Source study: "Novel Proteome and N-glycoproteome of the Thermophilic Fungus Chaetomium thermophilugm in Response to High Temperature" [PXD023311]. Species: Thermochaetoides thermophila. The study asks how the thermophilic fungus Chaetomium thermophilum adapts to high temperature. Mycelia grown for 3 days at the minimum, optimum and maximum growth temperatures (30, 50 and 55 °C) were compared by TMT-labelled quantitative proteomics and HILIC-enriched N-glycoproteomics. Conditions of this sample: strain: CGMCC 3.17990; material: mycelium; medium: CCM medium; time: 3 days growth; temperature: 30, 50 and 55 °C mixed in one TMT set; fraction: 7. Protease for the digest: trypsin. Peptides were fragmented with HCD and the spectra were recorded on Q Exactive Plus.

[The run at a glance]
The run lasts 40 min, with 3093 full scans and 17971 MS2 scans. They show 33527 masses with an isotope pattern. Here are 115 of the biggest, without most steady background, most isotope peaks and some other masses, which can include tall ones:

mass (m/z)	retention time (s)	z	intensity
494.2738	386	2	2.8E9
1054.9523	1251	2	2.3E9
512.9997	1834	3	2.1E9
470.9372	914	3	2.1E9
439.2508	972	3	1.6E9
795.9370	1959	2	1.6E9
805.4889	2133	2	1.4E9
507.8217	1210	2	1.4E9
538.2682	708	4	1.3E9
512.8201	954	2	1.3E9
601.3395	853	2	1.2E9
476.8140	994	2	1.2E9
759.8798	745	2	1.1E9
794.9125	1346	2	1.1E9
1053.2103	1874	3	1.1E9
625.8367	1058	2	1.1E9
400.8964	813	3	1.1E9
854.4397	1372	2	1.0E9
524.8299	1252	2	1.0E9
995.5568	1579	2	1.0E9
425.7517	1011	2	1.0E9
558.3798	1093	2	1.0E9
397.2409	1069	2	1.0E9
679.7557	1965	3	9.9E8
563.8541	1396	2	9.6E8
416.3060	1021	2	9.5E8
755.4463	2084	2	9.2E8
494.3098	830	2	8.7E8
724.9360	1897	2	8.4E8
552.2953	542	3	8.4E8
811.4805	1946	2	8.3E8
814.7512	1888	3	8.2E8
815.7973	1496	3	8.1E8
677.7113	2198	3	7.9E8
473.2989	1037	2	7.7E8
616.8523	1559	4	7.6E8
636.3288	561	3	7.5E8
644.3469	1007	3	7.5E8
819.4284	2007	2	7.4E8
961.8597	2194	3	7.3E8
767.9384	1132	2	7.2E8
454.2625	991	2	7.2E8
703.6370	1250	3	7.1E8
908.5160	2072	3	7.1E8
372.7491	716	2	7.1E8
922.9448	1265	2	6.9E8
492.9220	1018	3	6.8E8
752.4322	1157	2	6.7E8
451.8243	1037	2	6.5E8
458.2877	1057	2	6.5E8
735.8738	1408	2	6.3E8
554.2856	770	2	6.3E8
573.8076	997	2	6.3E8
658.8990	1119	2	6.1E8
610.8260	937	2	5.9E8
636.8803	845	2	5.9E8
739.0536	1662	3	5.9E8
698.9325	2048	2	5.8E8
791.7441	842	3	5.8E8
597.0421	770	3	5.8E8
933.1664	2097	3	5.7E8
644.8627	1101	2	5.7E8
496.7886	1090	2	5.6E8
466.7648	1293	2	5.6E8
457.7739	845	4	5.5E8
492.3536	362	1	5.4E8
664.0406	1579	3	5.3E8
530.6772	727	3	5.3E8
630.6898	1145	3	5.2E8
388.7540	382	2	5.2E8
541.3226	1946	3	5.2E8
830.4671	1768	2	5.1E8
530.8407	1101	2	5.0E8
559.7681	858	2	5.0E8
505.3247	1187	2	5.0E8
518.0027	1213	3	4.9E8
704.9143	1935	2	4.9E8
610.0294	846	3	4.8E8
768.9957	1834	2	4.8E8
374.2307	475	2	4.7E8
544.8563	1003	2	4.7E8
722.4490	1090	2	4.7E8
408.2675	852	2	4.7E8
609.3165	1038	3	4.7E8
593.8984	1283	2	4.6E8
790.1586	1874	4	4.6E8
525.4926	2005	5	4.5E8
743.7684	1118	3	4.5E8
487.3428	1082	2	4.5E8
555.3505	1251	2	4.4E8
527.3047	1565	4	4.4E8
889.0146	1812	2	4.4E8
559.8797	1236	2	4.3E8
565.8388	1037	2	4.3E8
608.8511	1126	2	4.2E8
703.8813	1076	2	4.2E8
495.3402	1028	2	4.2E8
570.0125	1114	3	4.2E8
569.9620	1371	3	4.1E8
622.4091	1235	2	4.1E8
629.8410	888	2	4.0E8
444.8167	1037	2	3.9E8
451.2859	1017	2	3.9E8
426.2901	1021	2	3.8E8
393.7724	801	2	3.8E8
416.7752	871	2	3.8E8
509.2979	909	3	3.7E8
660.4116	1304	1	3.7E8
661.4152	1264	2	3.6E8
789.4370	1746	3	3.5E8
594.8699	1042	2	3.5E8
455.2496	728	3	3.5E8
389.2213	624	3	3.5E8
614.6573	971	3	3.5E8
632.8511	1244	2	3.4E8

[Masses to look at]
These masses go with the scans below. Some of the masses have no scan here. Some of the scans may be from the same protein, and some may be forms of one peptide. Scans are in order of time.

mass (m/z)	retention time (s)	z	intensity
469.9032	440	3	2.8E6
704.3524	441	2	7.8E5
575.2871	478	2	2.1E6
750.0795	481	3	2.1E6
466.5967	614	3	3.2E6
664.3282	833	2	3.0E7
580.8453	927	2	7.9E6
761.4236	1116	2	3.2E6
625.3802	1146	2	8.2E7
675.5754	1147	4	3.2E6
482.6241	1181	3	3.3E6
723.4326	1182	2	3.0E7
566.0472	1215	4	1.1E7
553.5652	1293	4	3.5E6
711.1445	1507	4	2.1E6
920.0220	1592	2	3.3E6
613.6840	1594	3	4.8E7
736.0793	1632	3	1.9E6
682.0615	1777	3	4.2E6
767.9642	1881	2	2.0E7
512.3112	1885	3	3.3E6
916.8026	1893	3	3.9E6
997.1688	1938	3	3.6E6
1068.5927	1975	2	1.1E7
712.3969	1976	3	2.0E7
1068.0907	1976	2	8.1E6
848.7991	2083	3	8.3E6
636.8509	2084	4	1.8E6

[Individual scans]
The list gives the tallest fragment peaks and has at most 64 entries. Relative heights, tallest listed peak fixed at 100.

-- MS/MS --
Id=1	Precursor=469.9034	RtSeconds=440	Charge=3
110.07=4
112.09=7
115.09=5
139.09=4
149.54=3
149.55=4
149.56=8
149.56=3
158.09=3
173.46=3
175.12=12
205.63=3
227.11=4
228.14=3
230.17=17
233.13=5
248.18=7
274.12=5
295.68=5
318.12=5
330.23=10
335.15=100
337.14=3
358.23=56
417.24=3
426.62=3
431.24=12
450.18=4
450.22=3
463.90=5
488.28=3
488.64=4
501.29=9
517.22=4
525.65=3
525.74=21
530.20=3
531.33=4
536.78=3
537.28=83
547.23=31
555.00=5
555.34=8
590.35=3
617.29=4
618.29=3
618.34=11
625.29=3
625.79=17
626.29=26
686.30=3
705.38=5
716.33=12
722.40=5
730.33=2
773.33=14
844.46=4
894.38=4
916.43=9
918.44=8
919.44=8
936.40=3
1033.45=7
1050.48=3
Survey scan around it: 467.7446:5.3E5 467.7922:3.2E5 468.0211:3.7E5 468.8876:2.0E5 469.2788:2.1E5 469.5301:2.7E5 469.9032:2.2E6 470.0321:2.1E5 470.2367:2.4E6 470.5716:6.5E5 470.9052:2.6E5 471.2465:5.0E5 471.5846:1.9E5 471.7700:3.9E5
Peak identities:
  175.12 y_1
  335.15 y_2
  450.18 y_3
  547.23 y_4
  274.12 y_4++
  1050.48 y_8
  525.74 y_8++
  358.23 b_1
  618.34 b_3
  705.38 b_4
  431.24 b_5++
  537.28 b_7++
  617.29 b_8++
  158.09 y_1-NH3
  318.12 y_2-NH3
  530.20 y_4-NH3
  686.30 y_5-NH3
  773.33 y_6-NH3
  936.40 y_7-NH3
  1033.45 y_8-NH3
  517.22 y_8-NH3++
  330.23 a_1
  590.35 a_3
  463.90 precursor-H2O+++
  716.33 int PYSRPD
  112.09 Imm-R-NH3
  230.17 intact tag
Peptide: [+229.1629]-QPYSRPDC[+57.0215]R
Assignment confidence: almost certain

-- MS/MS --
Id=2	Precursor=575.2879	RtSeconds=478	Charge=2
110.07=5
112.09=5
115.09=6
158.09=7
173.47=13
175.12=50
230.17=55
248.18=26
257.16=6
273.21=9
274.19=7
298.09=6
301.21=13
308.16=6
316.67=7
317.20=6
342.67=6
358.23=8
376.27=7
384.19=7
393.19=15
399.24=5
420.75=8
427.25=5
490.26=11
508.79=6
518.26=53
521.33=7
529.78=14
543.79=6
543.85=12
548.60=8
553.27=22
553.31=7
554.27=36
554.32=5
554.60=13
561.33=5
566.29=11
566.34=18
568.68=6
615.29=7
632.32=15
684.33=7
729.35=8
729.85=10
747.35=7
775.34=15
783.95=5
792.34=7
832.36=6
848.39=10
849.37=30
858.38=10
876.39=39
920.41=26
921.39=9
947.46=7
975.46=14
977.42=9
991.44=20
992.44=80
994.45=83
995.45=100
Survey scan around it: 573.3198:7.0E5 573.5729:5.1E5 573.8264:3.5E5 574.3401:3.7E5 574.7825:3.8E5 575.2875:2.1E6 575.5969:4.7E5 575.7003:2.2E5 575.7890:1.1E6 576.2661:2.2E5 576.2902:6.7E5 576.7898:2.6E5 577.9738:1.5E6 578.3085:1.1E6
Peak identities:
  175.12 y_1
  274.19 y_2
  632.32 y_5
  792.34 y_6
  849.37 y_7
  301.21 b_1
  358.23 b_2
  518.26 b_3
  775.34 b_5
  876.39 b_6
  975.46 b_7
  158.09 y_1-NH3
  257.16 y_2-NH3
  615.29 y_5-NH3
  858.38 b_6-H2O
  273.21 a_1
  490.26 a_3
  747.35 a_5
  848.39 a_6
  947.46 a_7
  566.29 precursor-H2O++
  112.09 Imm-R-NH3
  230.17 intact tag
Peptide: [+229.1629]-AGC[+57.0215]PC[+57.0215]TVR
Assignment confidence: almost certain

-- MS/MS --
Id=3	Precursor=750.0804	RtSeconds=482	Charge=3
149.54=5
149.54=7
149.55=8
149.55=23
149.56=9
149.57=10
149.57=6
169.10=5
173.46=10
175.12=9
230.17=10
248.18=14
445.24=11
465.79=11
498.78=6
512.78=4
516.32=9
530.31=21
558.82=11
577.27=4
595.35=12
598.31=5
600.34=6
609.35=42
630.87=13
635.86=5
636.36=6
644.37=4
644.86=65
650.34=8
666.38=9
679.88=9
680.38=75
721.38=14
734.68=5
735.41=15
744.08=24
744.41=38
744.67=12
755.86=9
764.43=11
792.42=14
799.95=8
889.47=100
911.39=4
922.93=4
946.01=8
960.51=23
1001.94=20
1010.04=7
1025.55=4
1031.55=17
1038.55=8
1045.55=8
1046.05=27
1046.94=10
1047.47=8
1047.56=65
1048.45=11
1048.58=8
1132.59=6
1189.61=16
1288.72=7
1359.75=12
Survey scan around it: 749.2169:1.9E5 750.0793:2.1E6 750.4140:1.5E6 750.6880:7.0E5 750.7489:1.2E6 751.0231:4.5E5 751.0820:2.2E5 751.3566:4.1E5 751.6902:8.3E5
Peak identities:
  175.12 y_1
  650.34 y_6
  721.38 y_7
  792.42 y_8
  889.47 y_9
  445.24 y_9++
  960.51 y_10
  1031.55 y_11
  1132.59 y_12
  1189.61 y_13
  946.01 y_17++
  465.79 b_4++
  530.31 b_5++
  558.82 b_6++
  609.35 b_7++
  1288.72 b_8
  644.86 b_8++
  1359.75 b_9
  680.38 b_9++
  764.43 b_11++
  799.95 b_12++
  600.34 b_7-H2O++
  635.86 b_8-H2O++
  744.08 precursor-H2O+++
  744.41 precursor-NH3+++
  169.10 int AP
  230.17 intact tag
  636.36 b_8-H2O++ M+1
Peptide: [+229.1629]-QK[+229.1629]TNEGTAAPAATTATTR
Assignment confidence: almost certain

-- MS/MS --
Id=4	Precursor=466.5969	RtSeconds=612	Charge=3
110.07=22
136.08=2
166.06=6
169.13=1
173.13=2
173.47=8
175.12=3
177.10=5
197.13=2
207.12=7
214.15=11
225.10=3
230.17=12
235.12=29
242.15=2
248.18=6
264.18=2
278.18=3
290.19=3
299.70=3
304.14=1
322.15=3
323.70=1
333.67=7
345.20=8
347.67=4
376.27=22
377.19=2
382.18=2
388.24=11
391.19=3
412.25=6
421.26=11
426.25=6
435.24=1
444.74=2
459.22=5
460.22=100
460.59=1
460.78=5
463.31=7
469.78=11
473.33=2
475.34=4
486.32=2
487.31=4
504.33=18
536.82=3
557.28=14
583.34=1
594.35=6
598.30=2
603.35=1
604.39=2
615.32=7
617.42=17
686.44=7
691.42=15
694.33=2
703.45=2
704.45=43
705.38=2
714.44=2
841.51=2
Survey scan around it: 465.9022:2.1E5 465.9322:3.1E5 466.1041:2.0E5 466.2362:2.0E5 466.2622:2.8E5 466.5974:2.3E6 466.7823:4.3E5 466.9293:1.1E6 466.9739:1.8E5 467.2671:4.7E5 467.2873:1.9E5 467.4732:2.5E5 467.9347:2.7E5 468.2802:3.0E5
Peak identities:
  376.27 y_1
  504.33 y_2
  617.42 y_3
  704.45 y_4
  841.51 y_5
  421.26 y_5++
  469.78 y_6++
  345.20 b_1
  460.22 b_2
  557.28 b_3
  694.33 b_4
  347.67 b_4++
  391.19 b_5++
  486.32 y_2-H2O
  487.31 y_2-NH3
  686.44 y_4-H2O
  412.25 y_5-H2O++
  460.78 y_6-H2O++
  382.18 b_5-H2O++
  460.59 precursor-H2O+++
  207.12 int PH-CO
  214.15 int LQ-CO
  225.10 int HS
  235.12 int PH
  242.15 int LQ
  304.14 int PHS-H2O
  322.15 int PHS
  435.24 int PHSL
  110.07 Imm-H
  230.17 intact tag
Peptide: [+229.1629]-DDPHSLQK[+229.1629]
Assignment confidence: almost certain

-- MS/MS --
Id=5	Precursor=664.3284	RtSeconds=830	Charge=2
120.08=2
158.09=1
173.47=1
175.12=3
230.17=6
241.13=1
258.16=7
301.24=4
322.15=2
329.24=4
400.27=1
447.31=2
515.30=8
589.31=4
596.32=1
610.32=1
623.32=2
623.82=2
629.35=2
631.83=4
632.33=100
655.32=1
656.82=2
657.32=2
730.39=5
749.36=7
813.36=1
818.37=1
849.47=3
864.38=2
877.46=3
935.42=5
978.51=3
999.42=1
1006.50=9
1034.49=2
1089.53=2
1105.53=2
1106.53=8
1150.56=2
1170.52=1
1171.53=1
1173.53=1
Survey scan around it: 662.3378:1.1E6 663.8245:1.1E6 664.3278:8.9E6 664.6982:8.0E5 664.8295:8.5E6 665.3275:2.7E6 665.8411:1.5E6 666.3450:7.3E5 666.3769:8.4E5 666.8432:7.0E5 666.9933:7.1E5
Peak identities:
  175.12 y_1
  322.15 y_2
  813.36 y_6
  999.42 y_8
  329.24 b_1
  400.27 b_2
  515.30 b_3
  629.35 b_4
  730.39 b_5
  877.46 b_6
  1006.50 b_7
  158.09 y_1-NH3
  258.16 y_2-CH4SO
  749.36 y_6-CH4SO
  864.38 y_7-CH4SO
  935.42 y_8-CH4SO
  1089.53 b_8-CH4SO
  301.24 a_1
  849.47 a_6
  978.51 a_7
  632.33 precursor-CH4SO++
  655.32 precursor-H2O++
  120.08 Imm-F
  230.17 intact tag
Peptide: [+229.1629]-VADNTFEM[+15.9949]R
Assignment confidence: almost certain

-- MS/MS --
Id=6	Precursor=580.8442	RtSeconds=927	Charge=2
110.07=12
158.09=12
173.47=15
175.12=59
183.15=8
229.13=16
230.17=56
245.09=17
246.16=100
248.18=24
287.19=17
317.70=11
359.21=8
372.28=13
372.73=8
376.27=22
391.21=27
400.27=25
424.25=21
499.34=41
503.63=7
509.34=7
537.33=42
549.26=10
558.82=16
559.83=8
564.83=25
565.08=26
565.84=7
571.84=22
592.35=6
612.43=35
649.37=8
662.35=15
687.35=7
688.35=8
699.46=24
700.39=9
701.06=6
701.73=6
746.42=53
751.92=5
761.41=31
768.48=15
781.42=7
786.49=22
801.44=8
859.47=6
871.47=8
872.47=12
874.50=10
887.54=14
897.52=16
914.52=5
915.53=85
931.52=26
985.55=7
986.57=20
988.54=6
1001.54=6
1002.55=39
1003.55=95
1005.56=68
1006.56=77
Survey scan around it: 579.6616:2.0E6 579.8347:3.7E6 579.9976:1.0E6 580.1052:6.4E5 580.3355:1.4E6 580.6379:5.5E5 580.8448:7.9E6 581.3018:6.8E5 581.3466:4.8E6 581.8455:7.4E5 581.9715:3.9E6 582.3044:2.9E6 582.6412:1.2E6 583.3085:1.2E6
Peak identities:
  175.12 y_1
  246.16 y_2
  549.26 y_5
  662.35 y_6
  761.41 y_7
  874.50 y_8
  287.19 b_1
  400.27 b_2
  499.34 b_3
  612.43 b_4
  699.46 b_5
  786.49 b_6
  915.53 b_7
  986.57 b_8
  158.09 y_1-NH3
  229.13 y_2-NH3
  768.48 b_6-H2O
  897.52 b_7-H2O
  372.28 a_2
  887.54 a_7
  571.84 precursor-H2O++
  230.17 intact tag
Peptide: [+229.1629]-GIVISSEAR
Assignment confidence: almost certain

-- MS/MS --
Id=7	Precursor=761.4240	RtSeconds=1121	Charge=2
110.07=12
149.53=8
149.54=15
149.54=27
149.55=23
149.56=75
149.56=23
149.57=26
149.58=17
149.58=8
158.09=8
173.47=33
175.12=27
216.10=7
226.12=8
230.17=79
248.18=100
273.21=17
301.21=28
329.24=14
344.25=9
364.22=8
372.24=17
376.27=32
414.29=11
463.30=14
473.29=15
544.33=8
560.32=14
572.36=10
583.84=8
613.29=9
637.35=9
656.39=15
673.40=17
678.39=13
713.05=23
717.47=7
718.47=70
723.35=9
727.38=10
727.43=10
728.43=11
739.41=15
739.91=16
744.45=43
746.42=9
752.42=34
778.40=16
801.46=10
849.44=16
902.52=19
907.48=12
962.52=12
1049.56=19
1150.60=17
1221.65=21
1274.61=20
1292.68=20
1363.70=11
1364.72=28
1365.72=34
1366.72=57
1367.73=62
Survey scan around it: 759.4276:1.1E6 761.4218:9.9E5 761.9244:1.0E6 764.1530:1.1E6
Peak identities:
  175.12 y_1
  778.40 y_8
  849.44 y_9
  962.52 y_10
  1049.56 y_11
  1150.60 y_12
  1221.65 y_13
  301.21 b_1
  372.24 b_2
  473.29 b_3
  560.32 b_4
  673.40 b_5
  801.46 b_7
  158.09 y_1-NH3
  273.21 a_1
  344.25 a_2
  752.42 precursor-H2O++
  230.17 intact tag
Peptide: [+229.1629]-AATSLAGTLTSSGR
Assignment confidence: almost certain

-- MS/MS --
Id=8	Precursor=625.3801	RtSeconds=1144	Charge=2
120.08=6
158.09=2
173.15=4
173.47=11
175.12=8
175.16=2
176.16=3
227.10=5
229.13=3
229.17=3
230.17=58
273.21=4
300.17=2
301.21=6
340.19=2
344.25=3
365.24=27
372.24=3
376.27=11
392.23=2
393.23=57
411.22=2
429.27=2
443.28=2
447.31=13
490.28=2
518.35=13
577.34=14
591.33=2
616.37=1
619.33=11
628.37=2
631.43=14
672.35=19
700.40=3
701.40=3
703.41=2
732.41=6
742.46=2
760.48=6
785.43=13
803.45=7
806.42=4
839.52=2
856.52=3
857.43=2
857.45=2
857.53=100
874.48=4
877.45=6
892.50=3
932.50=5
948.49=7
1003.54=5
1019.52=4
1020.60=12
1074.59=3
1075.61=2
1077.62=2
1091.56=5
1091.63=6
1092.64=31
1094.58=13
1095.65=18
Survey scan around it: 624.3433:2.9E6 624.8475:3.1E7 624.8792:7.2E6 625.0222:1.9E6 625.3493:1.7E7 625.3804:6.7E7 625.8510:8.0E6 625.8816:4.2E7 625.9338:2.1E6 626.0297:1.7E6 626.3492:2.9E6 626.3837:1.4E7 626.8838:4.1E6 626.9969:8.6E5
Peak identities:
  376.27 y_1
  447.31 y_2
  518.35 y_3
  631.43 y_4
  760.48 y_5
  857.53 y_6
  429.27 y_6++
  393.23 b_1
  490.28 b_2
  619.33 b_3
  732.41 b_4
  803.45 b_5
  874.48 b_6
  742.46 y_5-H2O
  839.52 y_6-H2O
  785.43 b_5-H2O
  365.24 a_1
  591.33 a_3
  616.37 precursor-H2O++
  227.10 int PE
  340.19 int PEL
  411.22 int PELA
  230.17 intact tag
Peptide: [+229.1629]-YPELAAK[+229.1629]
Assignment confidence: almost certain
Likely interfering peptide: [+229.1629]-AAAGGDLFAAR [z=2] - y_1 175.12, b_2 372.24, b_3 443.28, y_5 577.34, b_6 672.35, y_8 806.42, y_9 877.45, b_8 932.50, y_10 948.49, b_9 1003.54

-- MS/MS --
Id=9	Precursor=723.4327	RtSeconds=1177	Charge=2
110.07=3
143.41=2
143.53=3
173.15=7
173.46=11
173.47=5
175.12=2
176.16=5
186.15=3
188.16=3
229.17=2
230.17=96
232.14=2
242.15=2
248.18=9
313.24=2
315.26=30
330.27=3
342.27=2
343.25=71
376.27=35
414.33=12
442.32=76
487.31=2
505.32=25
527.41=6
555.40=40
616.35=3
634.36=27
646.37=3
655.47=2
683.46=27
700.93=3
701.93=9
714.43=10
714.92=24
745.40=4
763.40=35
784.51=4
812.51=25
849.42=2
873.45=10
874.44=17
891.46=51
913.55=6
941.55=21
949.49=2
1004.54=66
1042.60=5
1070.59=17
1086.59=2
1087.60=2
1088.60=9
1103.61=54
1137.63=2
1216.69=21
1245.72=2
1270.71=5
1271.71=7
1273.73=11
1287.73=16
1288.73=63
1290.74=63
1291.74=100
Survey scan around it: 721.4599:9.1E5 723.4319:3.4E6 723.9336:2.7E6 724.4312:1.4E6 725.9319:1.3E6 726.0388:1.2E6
Peak identities:
  376.27 y_1
  505.32 y_2
  634.36 y_3
  763.40 y_4
  891.46 y_5
  1004.54 y_6
  1103.61 y_7
  343.25 b_1
  442.32 b_2
  555.40 b_3
  683.46 b_4
  812.51 b_5
  941.55 b_6
  1070.59 b_7
  487.31 y_2-H2O
  616.35 y_3-H2O
  745.40 y_4-H2O
  873.45 y_5-H2O
  874.44 y_5-NH3
  1086.59 y_7-NH3
  315.26 a_1
  414.33 a_2
  527.41 a_3
  655.47 a_4
  784.51 a_5
  913.55 a_6
  1042.60 a_7
  714.43 precursor-H2O++
  714.92 precursor-NH3++
  242.15 int IQ
  230.17 intact tag
  1087.60 y_7-NH3 M+1
Peptide: [+229.1629]-LVIQEEEK[+229.1629]
Assignment confidence: almost certain

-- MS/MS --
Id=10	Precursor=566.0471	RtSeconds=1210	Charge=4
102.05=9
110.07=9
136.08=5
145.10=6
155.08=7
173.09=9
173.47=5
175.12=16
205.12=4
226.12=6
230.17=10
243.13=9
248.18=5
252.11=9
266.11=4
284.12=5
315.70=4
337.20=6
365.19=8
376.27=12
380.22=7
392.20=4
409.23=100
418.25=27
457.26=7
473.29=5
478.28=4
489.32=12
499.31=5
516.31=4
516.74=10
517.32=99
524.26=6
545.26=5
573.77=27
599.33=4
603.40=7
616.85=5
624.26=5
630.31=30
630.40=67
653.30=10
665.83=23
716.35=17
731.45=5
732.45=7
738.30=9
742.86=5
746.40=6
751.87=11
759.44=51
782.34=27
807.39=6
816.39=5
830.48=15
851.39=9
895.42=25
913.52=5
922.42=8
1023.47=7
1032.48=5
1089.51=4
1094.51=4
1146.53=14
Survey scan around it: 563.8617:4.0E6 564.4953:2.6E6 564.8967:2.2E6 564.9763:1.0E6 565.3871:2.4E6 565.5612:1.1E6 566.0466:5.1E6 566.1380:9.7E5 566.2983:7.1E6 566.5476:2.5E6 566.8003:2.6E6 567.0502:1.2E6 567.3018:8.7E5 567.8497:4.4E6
Peak identities:
  175.12 y_1
  409.23 y_3
  205.12 y_3++
  524.26 y_4
  653.30 y_5
  782.34 y_6
  895.42 y_7
  1032.48 y_8
  516.74 y_8++
  1089.51 y_9
  545.26 y_9++
  1146.53 y_10
  573.77 y_10++
  630.31 y_11++
  665.83 y_12++
  716.35 y_13++
  751.87 y_14++
  816.39 y_15++
  418.25 b_2
  517.32 b_3
  630.40 b_4
  759.44 b_5
  830.48 b_6
  392.20 y_3-NH3
  742.86 y_14-H2O++
  807.39 y_15-H2O++
  499.31 b_3-H2O
  913.52 b_7-H2O
  489.32 a_3
  731.45 a_5
  145.10 int AT-CO
  155.08 int AT-H2O
  173.09 int AT
  243.13 int LE
  252.11 int GGH
  365.19 int LGGH
  102.05 Imm-E
  110.07 Imm-H
  230.17 intact tag
Peptide: [+229.1629]-STVLEATALGGHLEEDPHR
Assignment confidence: almost certain

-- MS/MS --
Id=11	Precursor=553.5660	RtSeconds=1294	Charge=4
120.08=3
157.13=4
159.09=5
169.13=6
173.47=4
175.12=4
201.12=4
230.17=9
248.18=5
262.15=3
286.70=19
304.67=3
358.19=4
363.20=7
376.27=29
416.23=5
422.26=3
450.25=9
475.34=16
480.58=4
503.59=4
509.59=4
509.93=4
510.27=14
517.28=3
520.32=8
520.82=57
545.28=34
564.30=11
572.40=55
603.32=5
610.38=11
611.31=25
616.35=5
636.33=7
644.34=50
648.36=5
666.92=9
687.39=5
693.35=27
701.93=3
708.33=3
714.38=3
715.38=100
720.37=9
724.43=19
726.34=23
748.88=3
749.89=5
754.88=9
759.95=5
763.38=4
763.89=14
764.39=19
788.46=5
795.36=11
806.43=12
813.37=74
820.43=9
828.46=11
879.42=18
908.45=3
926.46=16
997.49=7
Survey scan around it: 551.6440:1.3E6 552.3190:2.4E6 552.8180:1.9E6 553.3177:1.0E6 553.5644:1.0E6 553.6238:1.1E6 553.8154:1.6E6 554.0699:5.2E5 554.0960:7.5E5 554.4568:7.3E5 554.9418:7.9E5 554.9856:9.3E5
Peak identities:
  376.27 y_1
  475.34 y_2
  572.40 y_3
  286.70 y_3++
  610.38 y_9++
  666.92 y_10++
  724.43 y_11++
  759.95 y_12++
  788.46 y_13++
  450.25 b_2
  636.33 b_3
  693.35 b_4
  764.39 b_5
  879.42 b_6
  603.32 b_9++
  720.37 b_11++
  480.58 b_11+++
  763.89 b_12++
  509.59 b_12+++
  820.43 b_13++
  754.88 b_12-H2O++
  422.26 a_2
  159.09 Imm-W
  230.17 intact tag
  509.93 b_12+++ M+1
Peptide: [+229.1629]-GYWGAN[+0.9840]LGRPHSLPVK[+229.1629]
Assignment confidence: almost certain

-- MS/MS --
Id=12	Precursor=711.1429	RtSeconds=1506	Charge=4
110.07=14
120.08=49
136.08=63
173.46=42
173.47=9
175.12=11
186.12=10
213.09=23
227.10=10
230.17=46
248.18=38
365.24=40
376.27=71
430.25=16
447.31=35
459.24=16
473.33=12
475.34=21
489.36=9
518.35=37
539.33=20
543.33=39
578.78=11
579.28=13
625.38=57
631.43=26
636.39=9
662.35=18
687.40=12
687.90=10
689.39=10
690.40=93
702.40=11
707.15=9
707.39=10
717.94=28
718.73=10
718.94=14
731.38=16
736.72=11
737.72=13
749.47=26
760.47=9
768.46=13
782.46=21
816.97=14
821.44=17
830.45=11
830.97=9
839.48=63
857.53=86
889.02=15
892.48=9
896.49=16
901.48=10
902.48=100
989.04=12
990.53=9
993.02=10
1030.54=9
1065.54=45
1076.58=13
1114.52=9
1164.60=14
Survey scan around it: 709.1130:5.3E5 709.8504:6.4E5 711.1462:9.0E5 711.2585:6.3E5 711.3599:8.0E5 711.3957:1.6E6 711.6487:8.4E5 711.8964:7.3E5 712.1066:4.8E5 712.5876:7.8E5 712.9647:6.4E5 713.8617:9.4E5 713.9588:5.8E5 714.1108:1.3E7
Against scan 8, this peptide measures about 1591.80 Da heavier. The peaks in common include scan 8's y_1, y_2, y_3, y_4, y_5 and y_6.
Peak identities:
  376.27 y_1
  447.31 y_2
  518.35 y_3
  631.43 y_4
  760.47 y_5
  857.53 y_6
  782.46 y_9++
  839.48 y_10++
  889.02 y_11++
  1076.58 y_14++
  430.25 b_2
  543.33 b_3
  690.40 b_4
  902.48 b_6
  1065.54 b_7
  1164.60 b_8
  993.02 b_12++
  830.97 y_10-NH3++
  213.09 int PD
  227.10 int PE
  707.39 int E[+57.0215]K[+229.1629]Y
  821.44 int NE[+57.0215]K[+229.1629]Y
  120.08 Imm-F
  136.08 Imm-Y
  230.17 intact tag
Peptide: [+229.1629]-AEIFPDYVNE[+57.0215]K[+229.1629]YPELAAK[+229.1629]
Assignment confidence: more likely than not

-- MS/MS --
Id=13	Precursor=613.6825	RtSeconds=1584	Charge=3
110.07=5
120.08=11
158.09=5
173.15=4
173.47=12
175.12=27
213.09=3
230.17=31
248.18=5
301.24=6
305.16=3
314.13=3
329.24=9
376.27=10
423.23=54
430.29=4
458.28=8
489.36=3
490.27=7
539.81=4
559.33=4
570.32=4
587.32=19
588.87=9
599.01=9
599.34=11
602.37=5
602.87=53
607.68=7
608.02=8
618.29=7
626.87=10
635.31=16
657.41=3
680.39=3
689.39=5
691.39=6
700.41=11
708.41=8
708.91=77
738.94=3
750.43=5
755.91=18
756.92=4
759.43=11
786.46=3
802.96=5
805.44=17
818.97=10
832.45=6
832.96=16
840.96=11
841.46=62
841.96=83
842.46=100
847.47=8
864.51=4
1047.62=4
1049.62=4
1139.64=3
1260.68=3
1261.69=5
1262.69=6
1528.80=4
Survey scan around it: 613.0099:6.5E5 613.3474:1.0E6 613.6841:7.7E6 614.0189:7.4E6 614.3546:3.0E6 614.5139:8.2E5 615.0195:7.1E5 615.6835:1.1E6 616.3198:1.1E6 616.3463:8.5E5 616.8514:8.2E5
Peak identities:
  175.12 y_1
  423.23 y_3
  635.31 y_5
  1139.64 y_7
  570.32 y_7++
  626.87 y_8++
  691.39 y_9++
  755.91 y_10++
  329.24 b_1
  458.28 b_2
  587.32 b_3
  700.41 b_4
  847.47 b_5
  602.87 b_6++
  708.91 b_8++
  759.43 b_9++
  832.96 b_10++
  158.09 y_1-NH3
  305.16 y_2-NH3
  618.29 y_5-NH3
  750.43 b_9-H2O++
  301.24 a_1
  430.29 a_2
  559.33 a_3
  607.68 precursor-H2O+++
  213.09 int PD
  314.13 int PDT
  120.08 Imm-F
  230.17 intact tag
  608.02 precursor-H2O+++ M+1
Peptide: [+229.1629]-VEELFK[+229.1629]PDTFR
Assignment confidence: almost certain

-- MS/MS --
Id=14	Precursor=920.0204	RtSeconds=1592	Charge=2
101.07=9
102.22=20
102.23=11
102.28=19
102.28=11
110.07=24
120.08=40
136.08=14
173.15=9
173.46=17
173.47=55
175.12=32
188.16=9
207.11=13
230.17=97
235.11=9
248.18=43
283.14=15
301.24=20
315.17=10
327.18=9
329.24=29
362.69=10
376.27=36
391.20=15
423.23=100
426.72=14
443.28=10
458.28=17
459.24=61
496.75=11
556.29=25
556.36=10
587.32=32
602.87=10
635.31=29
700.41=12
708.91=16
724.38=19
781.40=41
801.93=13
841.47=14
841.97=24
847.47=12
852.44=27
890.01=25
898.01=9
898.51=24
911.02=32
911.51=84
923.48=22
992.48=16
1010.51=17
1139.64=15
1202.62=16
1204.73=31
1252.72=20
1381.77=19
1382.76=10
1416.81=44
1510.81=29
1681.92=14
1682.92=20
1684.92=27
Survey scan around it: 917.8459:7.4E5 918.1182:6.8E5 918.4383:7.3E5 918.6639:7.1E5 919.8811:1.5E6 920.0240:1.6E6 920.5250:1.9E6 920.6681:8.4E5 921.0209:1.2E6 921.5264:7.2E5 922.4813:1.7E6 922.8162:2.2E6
Same neutral mass as scan 13, at another charge and at about the same time. The peaks in common include scan 13's b_4, b_5, b_6++, b_8++, y_1, y_3, y_5 and y_7.
Peak identities:
  175.12 y_1
  423.23 y_3
  635.31 y_5
  1139.64 y_7
  1252.72 y_8
  1381.77 y_9
  1510.81 y_10
  329.24 b_1
  458.28 b_2
  587.32 b_3
  700.41 b_4
  847.47 b_5
  1204.73 b_6
  602.87 b_6++
  1416.81 b_8
  708.91 b_8++
  301.24 a_1
  911.02 precursor-H2O++
  911.51 precursor-NH3++
  120.08 Imm-F
  230.17 intact tag
Peptide: [+229.1629]-VEELFK[+229.1629]PDTFR
Assignment confidence: almost certain

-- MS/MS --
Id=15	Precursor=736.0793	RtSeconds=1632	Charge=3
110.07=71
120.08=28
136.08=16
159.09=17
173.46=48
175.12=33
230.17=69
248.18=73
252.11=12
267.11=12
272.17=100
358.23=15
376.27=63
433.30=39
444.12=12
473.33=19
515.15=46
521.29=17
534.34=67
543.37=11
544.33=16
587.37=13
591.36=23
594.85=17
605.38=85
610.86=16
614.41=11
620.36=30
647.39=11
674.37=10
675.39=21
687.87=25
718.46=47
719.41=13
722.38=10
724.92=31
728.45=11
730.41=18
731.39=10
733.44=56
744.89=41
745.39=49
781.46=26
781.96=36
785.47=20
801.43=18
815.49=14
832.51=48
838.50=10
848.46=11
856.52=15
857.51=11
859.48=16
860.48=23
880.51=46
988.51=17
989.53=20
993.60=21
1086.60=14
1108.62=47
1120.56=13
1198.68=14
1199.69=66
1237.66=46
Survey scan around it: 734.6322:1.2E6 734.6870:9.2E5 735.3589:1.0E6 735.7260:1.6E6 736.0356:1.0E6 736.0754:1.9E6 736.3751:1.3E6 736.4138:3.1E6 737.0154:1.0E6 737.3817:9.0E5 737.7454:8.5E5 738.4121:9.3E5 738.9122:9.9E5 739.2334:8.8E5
Peak identities:
  376.27 y_1
  433.30 y_2
  534.34 y_3
  605.38 y_4
  718.46 y_5
  832.51 y_6
  358.23 b_1
  521.29 b_2
  620.36 b_3
  733.44 b_4
  880.51 b_5
  993.60 b_6
  1108.62 b_7
  1237.66 b_8
  687.87 b_9++
  744.89 b_10++
  801.43 b_11++
  587.37 y_4-H2O
  252.11 int HN
  267.11 int EH
  110.07 Imm-H
  120.08 Imm-F
  136.08 Imm-Y
  230.17 intact tag
  745.39 b_10++ M+1
Peptide: [+229.1629]-QYVLFIDEHNLATGK[+229.1629]
Assignment confidence: almost certain
Likely interfering peptide: [+229.1629]-TIVAGGGATEMEISAYLHR [z=3] - y_1 175.12, b_3 543.37, b_4 614.41, b_6 728.45, b_7 785.47, y_7 859.48, y_8 988.51, b_10 1086.60

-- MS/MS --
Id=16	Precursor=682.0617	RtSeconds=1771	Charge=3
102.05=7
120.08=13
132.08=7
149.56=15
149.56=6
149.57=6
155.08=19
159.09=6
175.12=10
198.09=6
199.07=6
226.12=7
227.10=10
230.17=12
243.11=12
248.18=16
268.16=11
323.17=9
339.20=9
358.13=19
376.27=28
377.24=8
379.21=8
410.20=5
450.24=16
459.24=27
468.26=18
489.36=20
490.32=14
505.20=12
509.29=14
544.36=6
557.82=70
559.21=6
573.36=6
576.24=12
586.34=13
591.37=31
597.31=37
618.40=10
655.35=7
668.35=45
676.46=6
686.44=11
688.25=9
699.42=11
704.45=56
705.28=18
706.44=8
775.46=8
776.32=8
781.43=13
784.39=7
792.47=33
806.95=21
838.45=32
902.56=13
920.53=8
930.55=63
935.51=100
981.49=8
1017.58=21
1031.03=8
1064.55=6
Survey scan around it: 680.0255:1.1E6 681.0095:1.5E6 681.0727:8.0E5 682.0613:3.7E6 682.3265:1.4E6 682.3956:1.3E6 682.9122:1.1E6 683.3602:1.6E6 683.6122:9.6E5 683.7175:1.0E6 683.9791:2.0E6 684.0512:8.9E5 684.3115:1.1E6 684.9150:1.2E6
Peak identities:
  376.27 y_1
  489.36 y_2
  618.40 y_3
  792.47 y_5
  920.53 y_6
  1017.58 y_7
  509.29 y_7++
  557.82 y_8++
  377.24 b_1
  490.32 b_2
  591.37 b_3
  704.45 b_4
  930.55 b_6
  573.36 b_3-H2O
  686.44 b_4-H2O
  676.46 a_4
  902.56 a_6
  323.17 int PPQ
  410.20 int PPQS
  102.05 Imm-E
  120.08 Imm-F
  230.17 intact tag
Peptide: [+229.1629]-FITLPEPPQSSEIK[+229.1629]
Assignment confidence: almost certain

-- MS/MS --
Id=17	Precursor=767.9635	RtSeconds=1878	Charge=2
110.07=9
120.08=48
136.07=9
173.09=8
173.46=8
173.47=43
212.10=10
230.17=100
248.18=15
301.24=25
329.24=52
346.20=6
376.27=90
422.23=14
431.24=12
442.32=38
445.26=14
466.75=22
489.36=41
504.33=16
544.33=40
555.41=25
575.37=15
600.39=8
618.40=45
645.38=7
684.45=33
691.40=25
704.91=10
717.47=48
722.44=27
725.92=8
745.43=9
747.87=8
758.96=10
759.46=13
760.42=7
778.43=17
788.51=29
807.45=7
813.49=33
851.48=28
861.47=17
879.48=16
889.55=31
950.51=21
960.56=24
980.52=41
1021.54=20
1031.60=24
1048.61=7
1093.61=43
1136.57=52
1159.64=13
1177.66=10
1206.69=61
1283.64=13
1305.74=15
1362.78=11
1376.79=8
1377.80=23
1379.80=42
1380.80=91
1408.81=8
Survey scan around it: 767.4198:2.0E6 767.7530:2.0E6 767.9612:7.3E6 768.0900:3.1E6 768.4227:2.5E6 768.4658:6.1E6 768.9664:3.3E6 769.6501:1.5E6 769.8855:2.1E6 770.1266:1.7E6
Peak identities:
  376.27 y_1
  504.33 y_2
  575.37 y_3
  722.44 y_4
  851.48 y_5
  980.52 y_6
  1093.61 y_7
  1206.69 y_8
  329.24 b_1
  442.32 b_2
  555.41 b_3
  684.45 b_4
  813.49 b_5
  960.56 b_6
  1031.60 b_7
  1159.64 b_8
  301.24 a_1
  758.96 precursor-H2O++
  759.46 precursor-NH3++
  120.08 Imm-F
  230.17 intact tag
Peptide: [+229.1629]-VLLEEFAQK[+229.1629]
Assignment confidence: almost certain
Likely interfering peptide: [+229.1629]-SQVFSTAADFQTAVEIK[+229.1629] [z=3] - b_2 445.26, y_2 489.36, b_3 544.33, y_3 618.40, b_4 691.40, y_4 717.47, b_5 778.43, y_5 788.51, b_6 879.48, y_6 889.55, b_7 950.51, b_8 1021.54, b_9 1136.57, b_10 1283.64

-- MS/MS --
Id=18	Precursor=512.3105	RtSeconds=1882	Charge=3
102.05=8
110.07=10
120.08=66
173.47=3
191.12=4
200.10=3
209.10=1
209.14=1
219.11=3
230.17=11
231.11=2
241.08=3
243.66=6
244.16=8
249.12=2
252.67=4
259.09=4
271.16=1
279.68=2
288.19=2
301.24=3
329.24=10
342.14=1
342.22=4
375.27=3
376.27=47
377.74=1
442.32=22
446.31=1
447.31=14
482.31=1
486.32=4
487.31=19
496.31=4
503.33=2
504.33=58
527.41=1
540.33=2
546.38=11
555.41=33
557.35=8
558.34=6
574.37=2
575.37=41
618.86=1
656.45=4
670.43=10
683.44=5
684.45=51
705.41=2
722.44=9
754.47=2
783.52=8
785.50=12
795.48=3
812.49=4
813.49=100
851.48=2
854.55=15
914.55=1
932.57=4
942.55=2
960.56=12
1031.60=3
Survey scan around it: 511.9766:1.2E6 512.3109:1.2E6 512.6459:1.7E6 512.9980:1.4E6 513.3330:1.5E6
Same neutral mass as scan 17, at another charge and at about the same time. The peaks in common include that scan's b_5, b_6, b_7, y_1, y_2, y_3, y_4 and y_5.
Peak identities:
  376.27 y_1
  504.33 y_2
  252.67 y_2++
  575.37 y_3
  288.19 y_3++
  722.44 y_4
  851.48 y_5
  329.24 b_1
  442.32 b_2
  555.41 b_3
  684.45 b_4
  813.49 b_5
  960.56 b_6
  1031.60 b_7
  486.32 y_2-H2O
  487.31 y_2-NH3
  244.16 y_2-NH3++
  558.34 y_3-NH3
  279.68 y_3-NH3++
  705.41 y_4-NH3
  795.48 b_5-H2O
  942.55 b_6-H2O
  301.24 a_1
  527.41 a_3
  656.45 a_4
  785.50 a_5
  932.57 a_6
  191.12 int FA-CO
  200.10 int AQ
  219.11 int FA
  241.08 int EE-H2O
  259.09 int EE
  102.05 Imm-E
  120.08 Imm-F
  230.17 intact tag
Peptide: [+229.1629]-VLLEEFAQK[+229.1629]
Assignment confidence: almost certain
Likely interfering peptide: [+229.1629]-VLDLIAHVAK[+229.1629] [z=3] - y_2 447.31, y_3 546.38, b_3 557.35, b_4 670.43, y_4 683.44, y_5 754.47, b_5 783.52, b_6 854.55

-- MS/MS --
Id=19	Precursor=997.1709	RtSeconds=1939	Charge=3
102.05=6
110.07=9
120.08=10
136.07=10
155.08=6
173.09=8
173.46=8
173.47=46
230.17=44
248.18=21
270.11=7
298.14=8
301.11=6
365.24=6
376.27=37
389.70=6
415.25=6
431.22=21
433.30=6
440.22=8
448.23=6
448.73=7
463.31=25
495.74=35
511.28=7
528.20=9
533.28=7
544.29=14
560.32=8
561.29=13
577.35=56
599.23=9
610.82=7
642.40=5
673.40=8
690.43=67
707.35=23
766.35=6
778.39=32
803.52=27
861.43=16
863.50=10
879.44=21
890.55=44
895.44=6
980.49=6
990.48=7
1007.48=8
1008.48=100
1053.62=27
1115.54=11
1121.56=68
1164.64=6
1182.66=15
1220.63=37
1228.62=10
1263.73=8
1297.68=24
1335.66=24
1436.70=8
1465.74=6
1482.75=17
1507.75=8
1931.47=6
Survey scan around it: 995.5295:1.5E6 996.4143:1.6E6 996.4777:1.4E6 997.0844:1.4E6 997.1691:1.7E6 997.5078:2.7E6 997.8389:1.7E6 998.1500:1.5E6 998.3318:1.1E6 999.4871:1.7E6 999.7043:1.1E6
Peak identities:
  376.27 y_1
  463.31 y_2
  577.35 y_3
  690.43 y_4
  803.52 y_5
  890.55 y_6
  1053.62 y_7
  1182.66 y_8
  1297.68 y_9
  1482.75 y_11
  415.25 b_2
  544.29 b_3
  707.35 b_4
  778.39 b_5
  879.44 b_6
  1008.48 b_7
  1121.56 b_8
  1220.63 b_9
  1335.66 b_10
  1436.70 b_11
  1507.75 b_12
  560.32 y_3-NH3
  673.40 y_4-NH3
  1164.64 y_8-H2O
  1465.74 y_11-NH3
  861.43 b_6-H2O
  990.48 b_7-H2O
  980.49 a_7
  155.08 int AT-H2O
  173.09 int AT
  301.11 int GQD
  102.05 Imm-E
  136.07 Imm-Y
  230.17 intact tag
Peptide: [+229.1629]-GQEYATEIVDTAGQDEYSILNSK[+229.1629]
Assignment confidence: almost certain

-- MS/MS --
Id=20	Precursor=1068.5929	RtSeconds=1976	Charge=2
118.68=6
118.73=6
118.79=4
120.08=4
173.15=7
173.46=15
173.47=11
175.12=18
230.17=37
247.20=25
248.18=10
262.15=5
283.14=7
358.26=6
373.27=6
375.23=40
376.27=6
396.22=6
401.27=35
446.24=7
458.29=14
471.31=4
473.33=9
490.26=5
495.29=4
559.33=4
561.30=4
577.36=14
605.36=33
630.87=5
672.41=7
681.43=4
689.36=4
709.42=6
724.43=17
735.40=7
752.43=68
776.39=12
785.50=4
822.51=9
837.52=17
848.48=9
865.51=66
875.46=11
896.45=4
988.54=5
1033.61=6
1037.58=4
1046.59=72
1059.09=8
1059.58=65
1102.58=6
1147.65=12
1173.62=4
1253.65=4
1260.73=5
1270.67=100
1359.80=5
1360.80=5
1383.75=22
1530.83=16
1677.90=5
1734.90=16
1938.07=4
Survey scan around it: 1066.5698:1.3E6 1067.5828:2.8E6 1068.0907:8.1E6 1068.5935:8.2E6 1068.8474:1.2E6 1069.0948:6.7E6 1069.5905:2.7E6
Peak identities:
  376.27 y_1
  473.33 y_2
  446.24 b_2
  559.33 b_3
  672.41 b_4
  785.50 b_5
  1046.59 b_7
  358.26 y_1-H2O
  1059.09 precursor-NH3++
  120.08 Imm-F
  230.17 intact tag
  1059.58 precursor-NH3++ M+1
Peptide: [+229.1629]-SELLIFNIEDEEPK[+229.1629] selected as M+2
Assignment confidence: less likely

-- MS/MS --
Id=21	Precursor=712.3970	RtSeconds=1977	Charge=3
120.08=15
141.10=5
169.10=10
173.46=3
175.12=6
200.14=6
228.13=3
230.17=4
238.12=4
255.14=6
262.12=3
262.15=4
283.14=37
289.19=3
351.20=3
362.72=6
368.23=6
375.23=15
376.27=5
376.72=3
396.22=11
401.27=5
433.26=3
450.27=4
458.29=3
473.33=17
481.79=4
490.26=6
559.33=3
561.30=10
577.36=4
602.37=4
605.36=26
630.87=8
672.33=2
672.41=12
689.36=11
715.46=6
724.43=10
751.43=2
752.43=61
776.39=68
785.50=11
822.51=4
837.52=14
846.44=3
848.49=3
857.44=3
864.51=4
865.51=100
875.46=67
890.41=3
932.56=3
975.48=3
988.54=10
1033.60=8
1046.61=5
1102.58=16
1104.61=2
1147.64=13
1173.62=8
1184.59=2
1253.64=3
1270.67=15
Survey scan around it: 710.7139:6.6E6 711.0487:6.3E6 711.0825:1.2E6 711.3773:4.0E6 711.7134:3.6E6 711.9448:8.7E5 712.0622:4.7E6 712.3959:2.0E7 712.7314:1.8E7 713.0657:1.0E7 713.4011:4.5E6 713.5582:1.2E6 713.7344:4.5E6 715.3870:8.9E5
Peak identities:
  376.27 y_1
  473.33 y_2
  602.37 y_3
  846.44 y_5
  975.48 y_6
  559.33 b_3
  672.41 b_4
  785.50 b_5
  932.56 b_6
  1046.61 b_7
  1184.59 y_8-H2O
  120.08 Imm-F
  230.17 intact tag
Peptide: [+229.1629]-SELLIFNIEDEEPK[+229.1629] selected as M+1
Assignment confidence: highly likely

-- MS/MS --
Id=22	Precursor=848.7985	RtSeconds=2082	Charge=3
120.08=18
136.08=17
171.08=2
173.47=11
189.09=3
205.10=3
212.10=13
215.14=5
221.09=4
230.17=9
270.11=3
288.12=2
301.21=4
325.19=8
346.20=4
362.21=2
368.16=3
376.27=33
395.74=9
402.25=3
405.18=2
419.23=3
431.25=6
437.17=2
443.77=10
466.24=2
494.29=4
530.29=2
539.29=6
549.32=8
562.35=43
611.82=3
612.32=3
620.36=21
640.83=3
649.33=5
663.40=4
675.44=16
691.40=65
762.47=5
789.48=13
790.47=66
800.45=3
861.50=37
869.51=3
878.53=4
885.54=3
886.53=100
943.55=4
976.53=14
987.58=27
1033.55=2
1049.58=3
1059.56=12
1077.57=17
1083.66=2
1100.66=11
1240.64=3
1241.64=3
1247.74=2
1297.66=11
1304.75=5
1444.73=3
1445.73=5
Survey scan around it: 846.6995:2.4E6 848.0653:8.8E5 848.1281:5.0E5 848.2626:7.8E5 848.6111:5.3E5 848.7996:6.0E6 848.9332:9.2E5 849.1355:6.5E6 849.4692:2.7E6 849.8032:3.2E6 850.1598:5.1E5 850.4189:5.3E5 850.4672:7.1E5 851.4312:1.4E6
Peak identities:
  376.27 y_1
  562.35 y_2
  675.44 y_3
  789.48 y_4
  886.53 y_5
  443.77 y_5++
  987.58 y_6
  494.29 y_6++
  1100.66 y_7
  1247.74 y_8
  1304.75 y_9
  301.21 b_1
  402.25 b_2
  549.32 b_3
  620.36 b_4
  691.40 b_5
  790.47 b_6
  861.50 b_7
  976.53 b_8
  1077.57 b_9
  1240.64 b_10
  1297.66 b_11
  1444.73 b_12
  869.51 y_5-NH3
  1059.56 b_9-H2O
  663.40 a_5
  762.47 a_6
  1049.58 a_9
  205.10 int GF
  212.10 int PN
  215.14 int LT
  221.09 int YG
  270.11 int AN[+0.9840]T-H2O
  288.12 int AN[+0.9840]T
  325.19 int PNL
  362.21 int FLT
  368.16 int YGF
  419.23 int GFLT
  437.17 int N[+0.9840]TYG
  120.08 Imm-F
  136.08 Imm-Y
  230.17 intact tag
  1241.64 b_10 M+1
  1445.73 b_12 M+1
Peptide: [+229.1629]-ATFAAVAN[+0.9840]TYGFLTPNLWK[+229.1629]
Assignment confidence: almost certain

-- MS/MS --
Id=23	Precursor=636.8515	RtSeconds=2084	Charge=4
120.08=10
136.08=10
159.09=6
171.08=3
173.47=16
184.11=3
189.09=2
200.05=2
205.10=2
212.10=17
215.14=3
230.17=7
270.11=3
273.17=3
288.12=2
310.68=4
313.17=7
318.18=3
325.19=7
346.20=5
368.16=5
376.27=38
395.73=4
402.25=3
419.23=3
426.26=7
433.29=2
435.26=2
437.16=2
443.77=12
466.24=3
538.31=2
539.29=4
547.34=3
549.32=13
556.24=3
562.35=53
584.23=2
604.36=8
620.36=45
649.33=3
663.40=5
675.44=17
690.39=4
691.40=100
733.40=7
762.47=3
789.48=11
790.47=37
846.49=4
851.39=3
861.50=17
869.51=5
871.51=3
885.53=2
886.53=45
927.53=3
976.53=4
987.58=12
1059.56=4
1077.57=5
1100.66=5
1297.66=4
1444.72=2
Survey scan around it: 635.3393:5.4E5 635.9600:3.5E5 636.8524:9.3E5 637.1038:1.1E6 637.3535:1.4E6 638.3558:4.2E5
The same neutral mass as scan 22, at another charge and at about the same time. Recurring here: that scan's y_1, y_2, y_3, y_4, y_5, y_5++, y_6 and y_7.
Peak identities:
  376.27 y_1
  562.35 y_2
  675.44 y_3
  789.48 y_4
  886.53 y_5
  443.77 y_5++
  987.58 y_6
  1100.66 y_7
  402.25 b_2
  549.32 b_3
  620.36 b_4
  691.40 b_5
  790.47 b_6
  861.50 b_7
  976.53 b_8
  1077.57 b_9
  1297.66 b_11
  1444.72 b_12
  273.17 y_2-NH3++
  435.26 y_5-NH3++
  1059.56 b_9-H2O
  663.40 a_5
  762.47 a_6
  184.11 int PN-CO
  205.10 int GF
  212.10 int PN
  215.14 int LT
  270.11 int AN[+0.9840]T-H2O
  288.12 int AN[+0.9840]T
  318.18 int GFL
  325.19 int PNL
  368.16 int YGF
  419.23 int GFLT
  437.16 int N[+0.9840]TYG
  120.08 Imm-F
  136.08 Imm-Y
  159.09 Imm-W
  230.17 intact tag
Peptide: [+229.1629]-ATFAAVAN[+0.9840]TYGFLTPNLWK[+229.1629]
Assignment confidence: almost certain

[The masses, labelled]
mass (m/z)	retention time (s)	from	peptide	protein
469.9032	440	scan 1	[+229.1629]-QPYSRPDC[+57.0215]R	NmrA-like domain-containing protein (G0SFV9)
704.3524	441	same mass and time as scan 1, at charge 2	[+229.1629]-QPYSRPDC[+57.0215]R	NmrA-like domain-containing protein (G0SFV9)
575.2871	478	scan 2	[+229.1629]-AGC[+57.0215]PC[+57.0215]TVR	Sec39 domain-containing protein (G0SG47)
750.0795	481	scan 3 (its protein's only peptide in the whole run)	[+229.1629]-QK[+229.1629]TNEGTAAPAATTATTR	tRNA pseudouridine(55) synthase (G0SE35) (rests on one peptide)
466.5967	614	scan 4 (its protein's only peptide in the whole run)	[+229.1629]-DDPHSLQK[+229.1629]	Uncharacterized protein (G0SCS8) (rests on one peptide)
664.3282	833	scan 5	[+229.1629]-VADNTFEM[+15.9949]R	NmrA-like domain-containing protein (G0SFV9)
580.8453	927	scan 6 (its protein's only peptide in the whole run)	[+229.1629]-GIVISSEAR	Ribonuclease P-like protein (G0SCZ8) (rests on one peptide)
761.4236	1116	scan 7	[+229.1629]-AATSLAGTLTSSGR	Sec39 domain-containing protein (G0SG47)
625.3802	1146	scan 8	[+229.1629]-YPELAAK[+229.1629]	NmrA-like domain-containing protein (G0SFV9)
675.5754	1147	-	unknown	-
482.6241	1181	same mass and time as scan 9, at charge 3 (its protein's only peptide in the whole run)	[+229.1629]-LVIQEEEK[+229.1629]	ethanolamine-phosphate cytidylyltransferase (G0SEA4) (rests on one peptide)
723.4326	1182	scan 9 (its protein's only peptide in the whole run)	[+229.1629]-LVIQEEEK[+229.1629]	ethanolamine-phosphate cytidylyltransferase (G0SEA4) (rests on one peptide)
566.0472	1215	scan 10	[+229.1629]-STVLEATALGGHLEEDPHR	Uncharacterized protein (G0SBX2)
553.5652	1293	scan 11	[+229.1629]-GYWGAN[+0.9840]LGRPHSLPVK[+229.1629]	Small ribosomal subunit protein uS5 (G0SAV4)
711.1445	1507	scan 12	[+229.1629]-AEIFPDYVNE[+57.0215]K[+229.1629]YPELAAK[+229.1629] (uncertain)	NmrA-like domain-containing protein (G0SFV9), if the peptide is right
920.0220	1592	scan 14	[+229.1629]-VEELFK[+229.1629]PDTFR	Uncharacterized protein (G0SBX2)
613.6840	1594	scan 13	[+229.1629]-VEELFK[+229.1629]PDTFR	Uncharacterized protein (G0SBX2)
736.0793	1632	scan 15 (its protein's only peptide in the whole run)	[+229.1629]-QYVLFIDEHNLATGK[+229.1629]	Maintenance of ploidy protein mob1-like protein (G0RY91) (rests on one peptide)
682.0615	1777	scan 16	[+229.1629]-FITLPEPPQSSEIK[+229.1629]	Uncharacterized protein (G0SBX2)
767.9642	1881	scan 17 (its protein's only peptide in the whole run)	[+229.1629]-VLLEEFAQK[+229.1629]	Thioesterase domain-containing protein (G0S3R1) (rests on one peptide)
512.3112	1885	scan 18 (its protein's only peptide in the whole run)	[+229.1629]-VLLEEFAQK[+229.1629]	Thioesterase domain-containing protein (G0S3R1) (rests on one peptide)
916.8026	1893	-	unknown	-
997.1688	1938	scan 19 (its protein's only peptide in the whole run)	[+229.1629]-GQEYATEIVDTAGQDEYSILNSK[+229.1629]	Putative GTP-binding protein (G0S7G1) (rests on one peptide)
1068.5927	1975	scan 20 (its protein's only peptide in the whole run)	[+229.1629]-SELLIFNIEDEEPK[+229.1629] selected as M+2 (only a guess)	Uncharacterized protein (G0SCS8), if the peptide is right (rests on one peptide)
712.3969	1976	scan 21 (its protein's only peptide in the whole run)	[+229.1629]-SELLIFNIEDEEPK[+229.1629] selected as M+1	Uncharacterized protein (G0SCS8) (rests on one peptide)
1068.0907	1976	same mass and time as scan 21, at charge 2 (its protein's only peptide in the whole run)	[+229.1629]-SELLIFNIEDEEPK[+229.1629] selected as M+1	Uncharacterized protein (G0SCS8) (rests on one peptide)
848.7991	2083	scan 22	[+229.1629]-ATFAAVAN[+0.9840]TYGFLTPNLWK[+229.1629]	Small ribosomal subunit protein uS5 (G0SAV4)
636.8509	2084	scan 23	[+229.1629]-ATFAAVAN[+0.9840]TYGFLTPNLWK[+229.1629]	Small ribosomal subunit protein uS5 (G0SAV4)

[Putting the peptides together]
- Scans 1, 5 and 8: 3 peptides of NmrA-like domain-containing protein (CTHT_0072310, G0SFV9, Chaetomium thermophilum). These scans cover residues 89-97, 175-181 and 212-220 of its 356 residues. Scan 12 may belong here too.
- Scans 2 and 7: 2 peptides of Sec39 domain-containing protein (CTHT_0065010, G0SG47, Chaetomium thermophilum). These scans cover residues 327-334 and 778-791 of its 872 residues.
- Scans 4 and 21: 2 peptides of Uncharacterized protein (CTHT_0058290, G0SCS8, Chaetomium thermophilum). These scans cover residues 22-29 and 809-822 of its 960 residues. Scan 20 may belong here too.
- Scans 10, 13, 14 and 16: 3 peptides of Uncharacterized protein (CTHT_0055110, G0SBX2, Chaetomium thermophilum). These scans cover residues 75-88, 198-216 and 263-273 of its 334 residues.
- Scans 11, 22 and 23: 2 peptides of Small ribosomal subunit protein uS5 (CTHT_0047910, G0SAV4, Chaetomium thermophilum). These scans cover residues 150-165 and 221-239 of its 263 residues.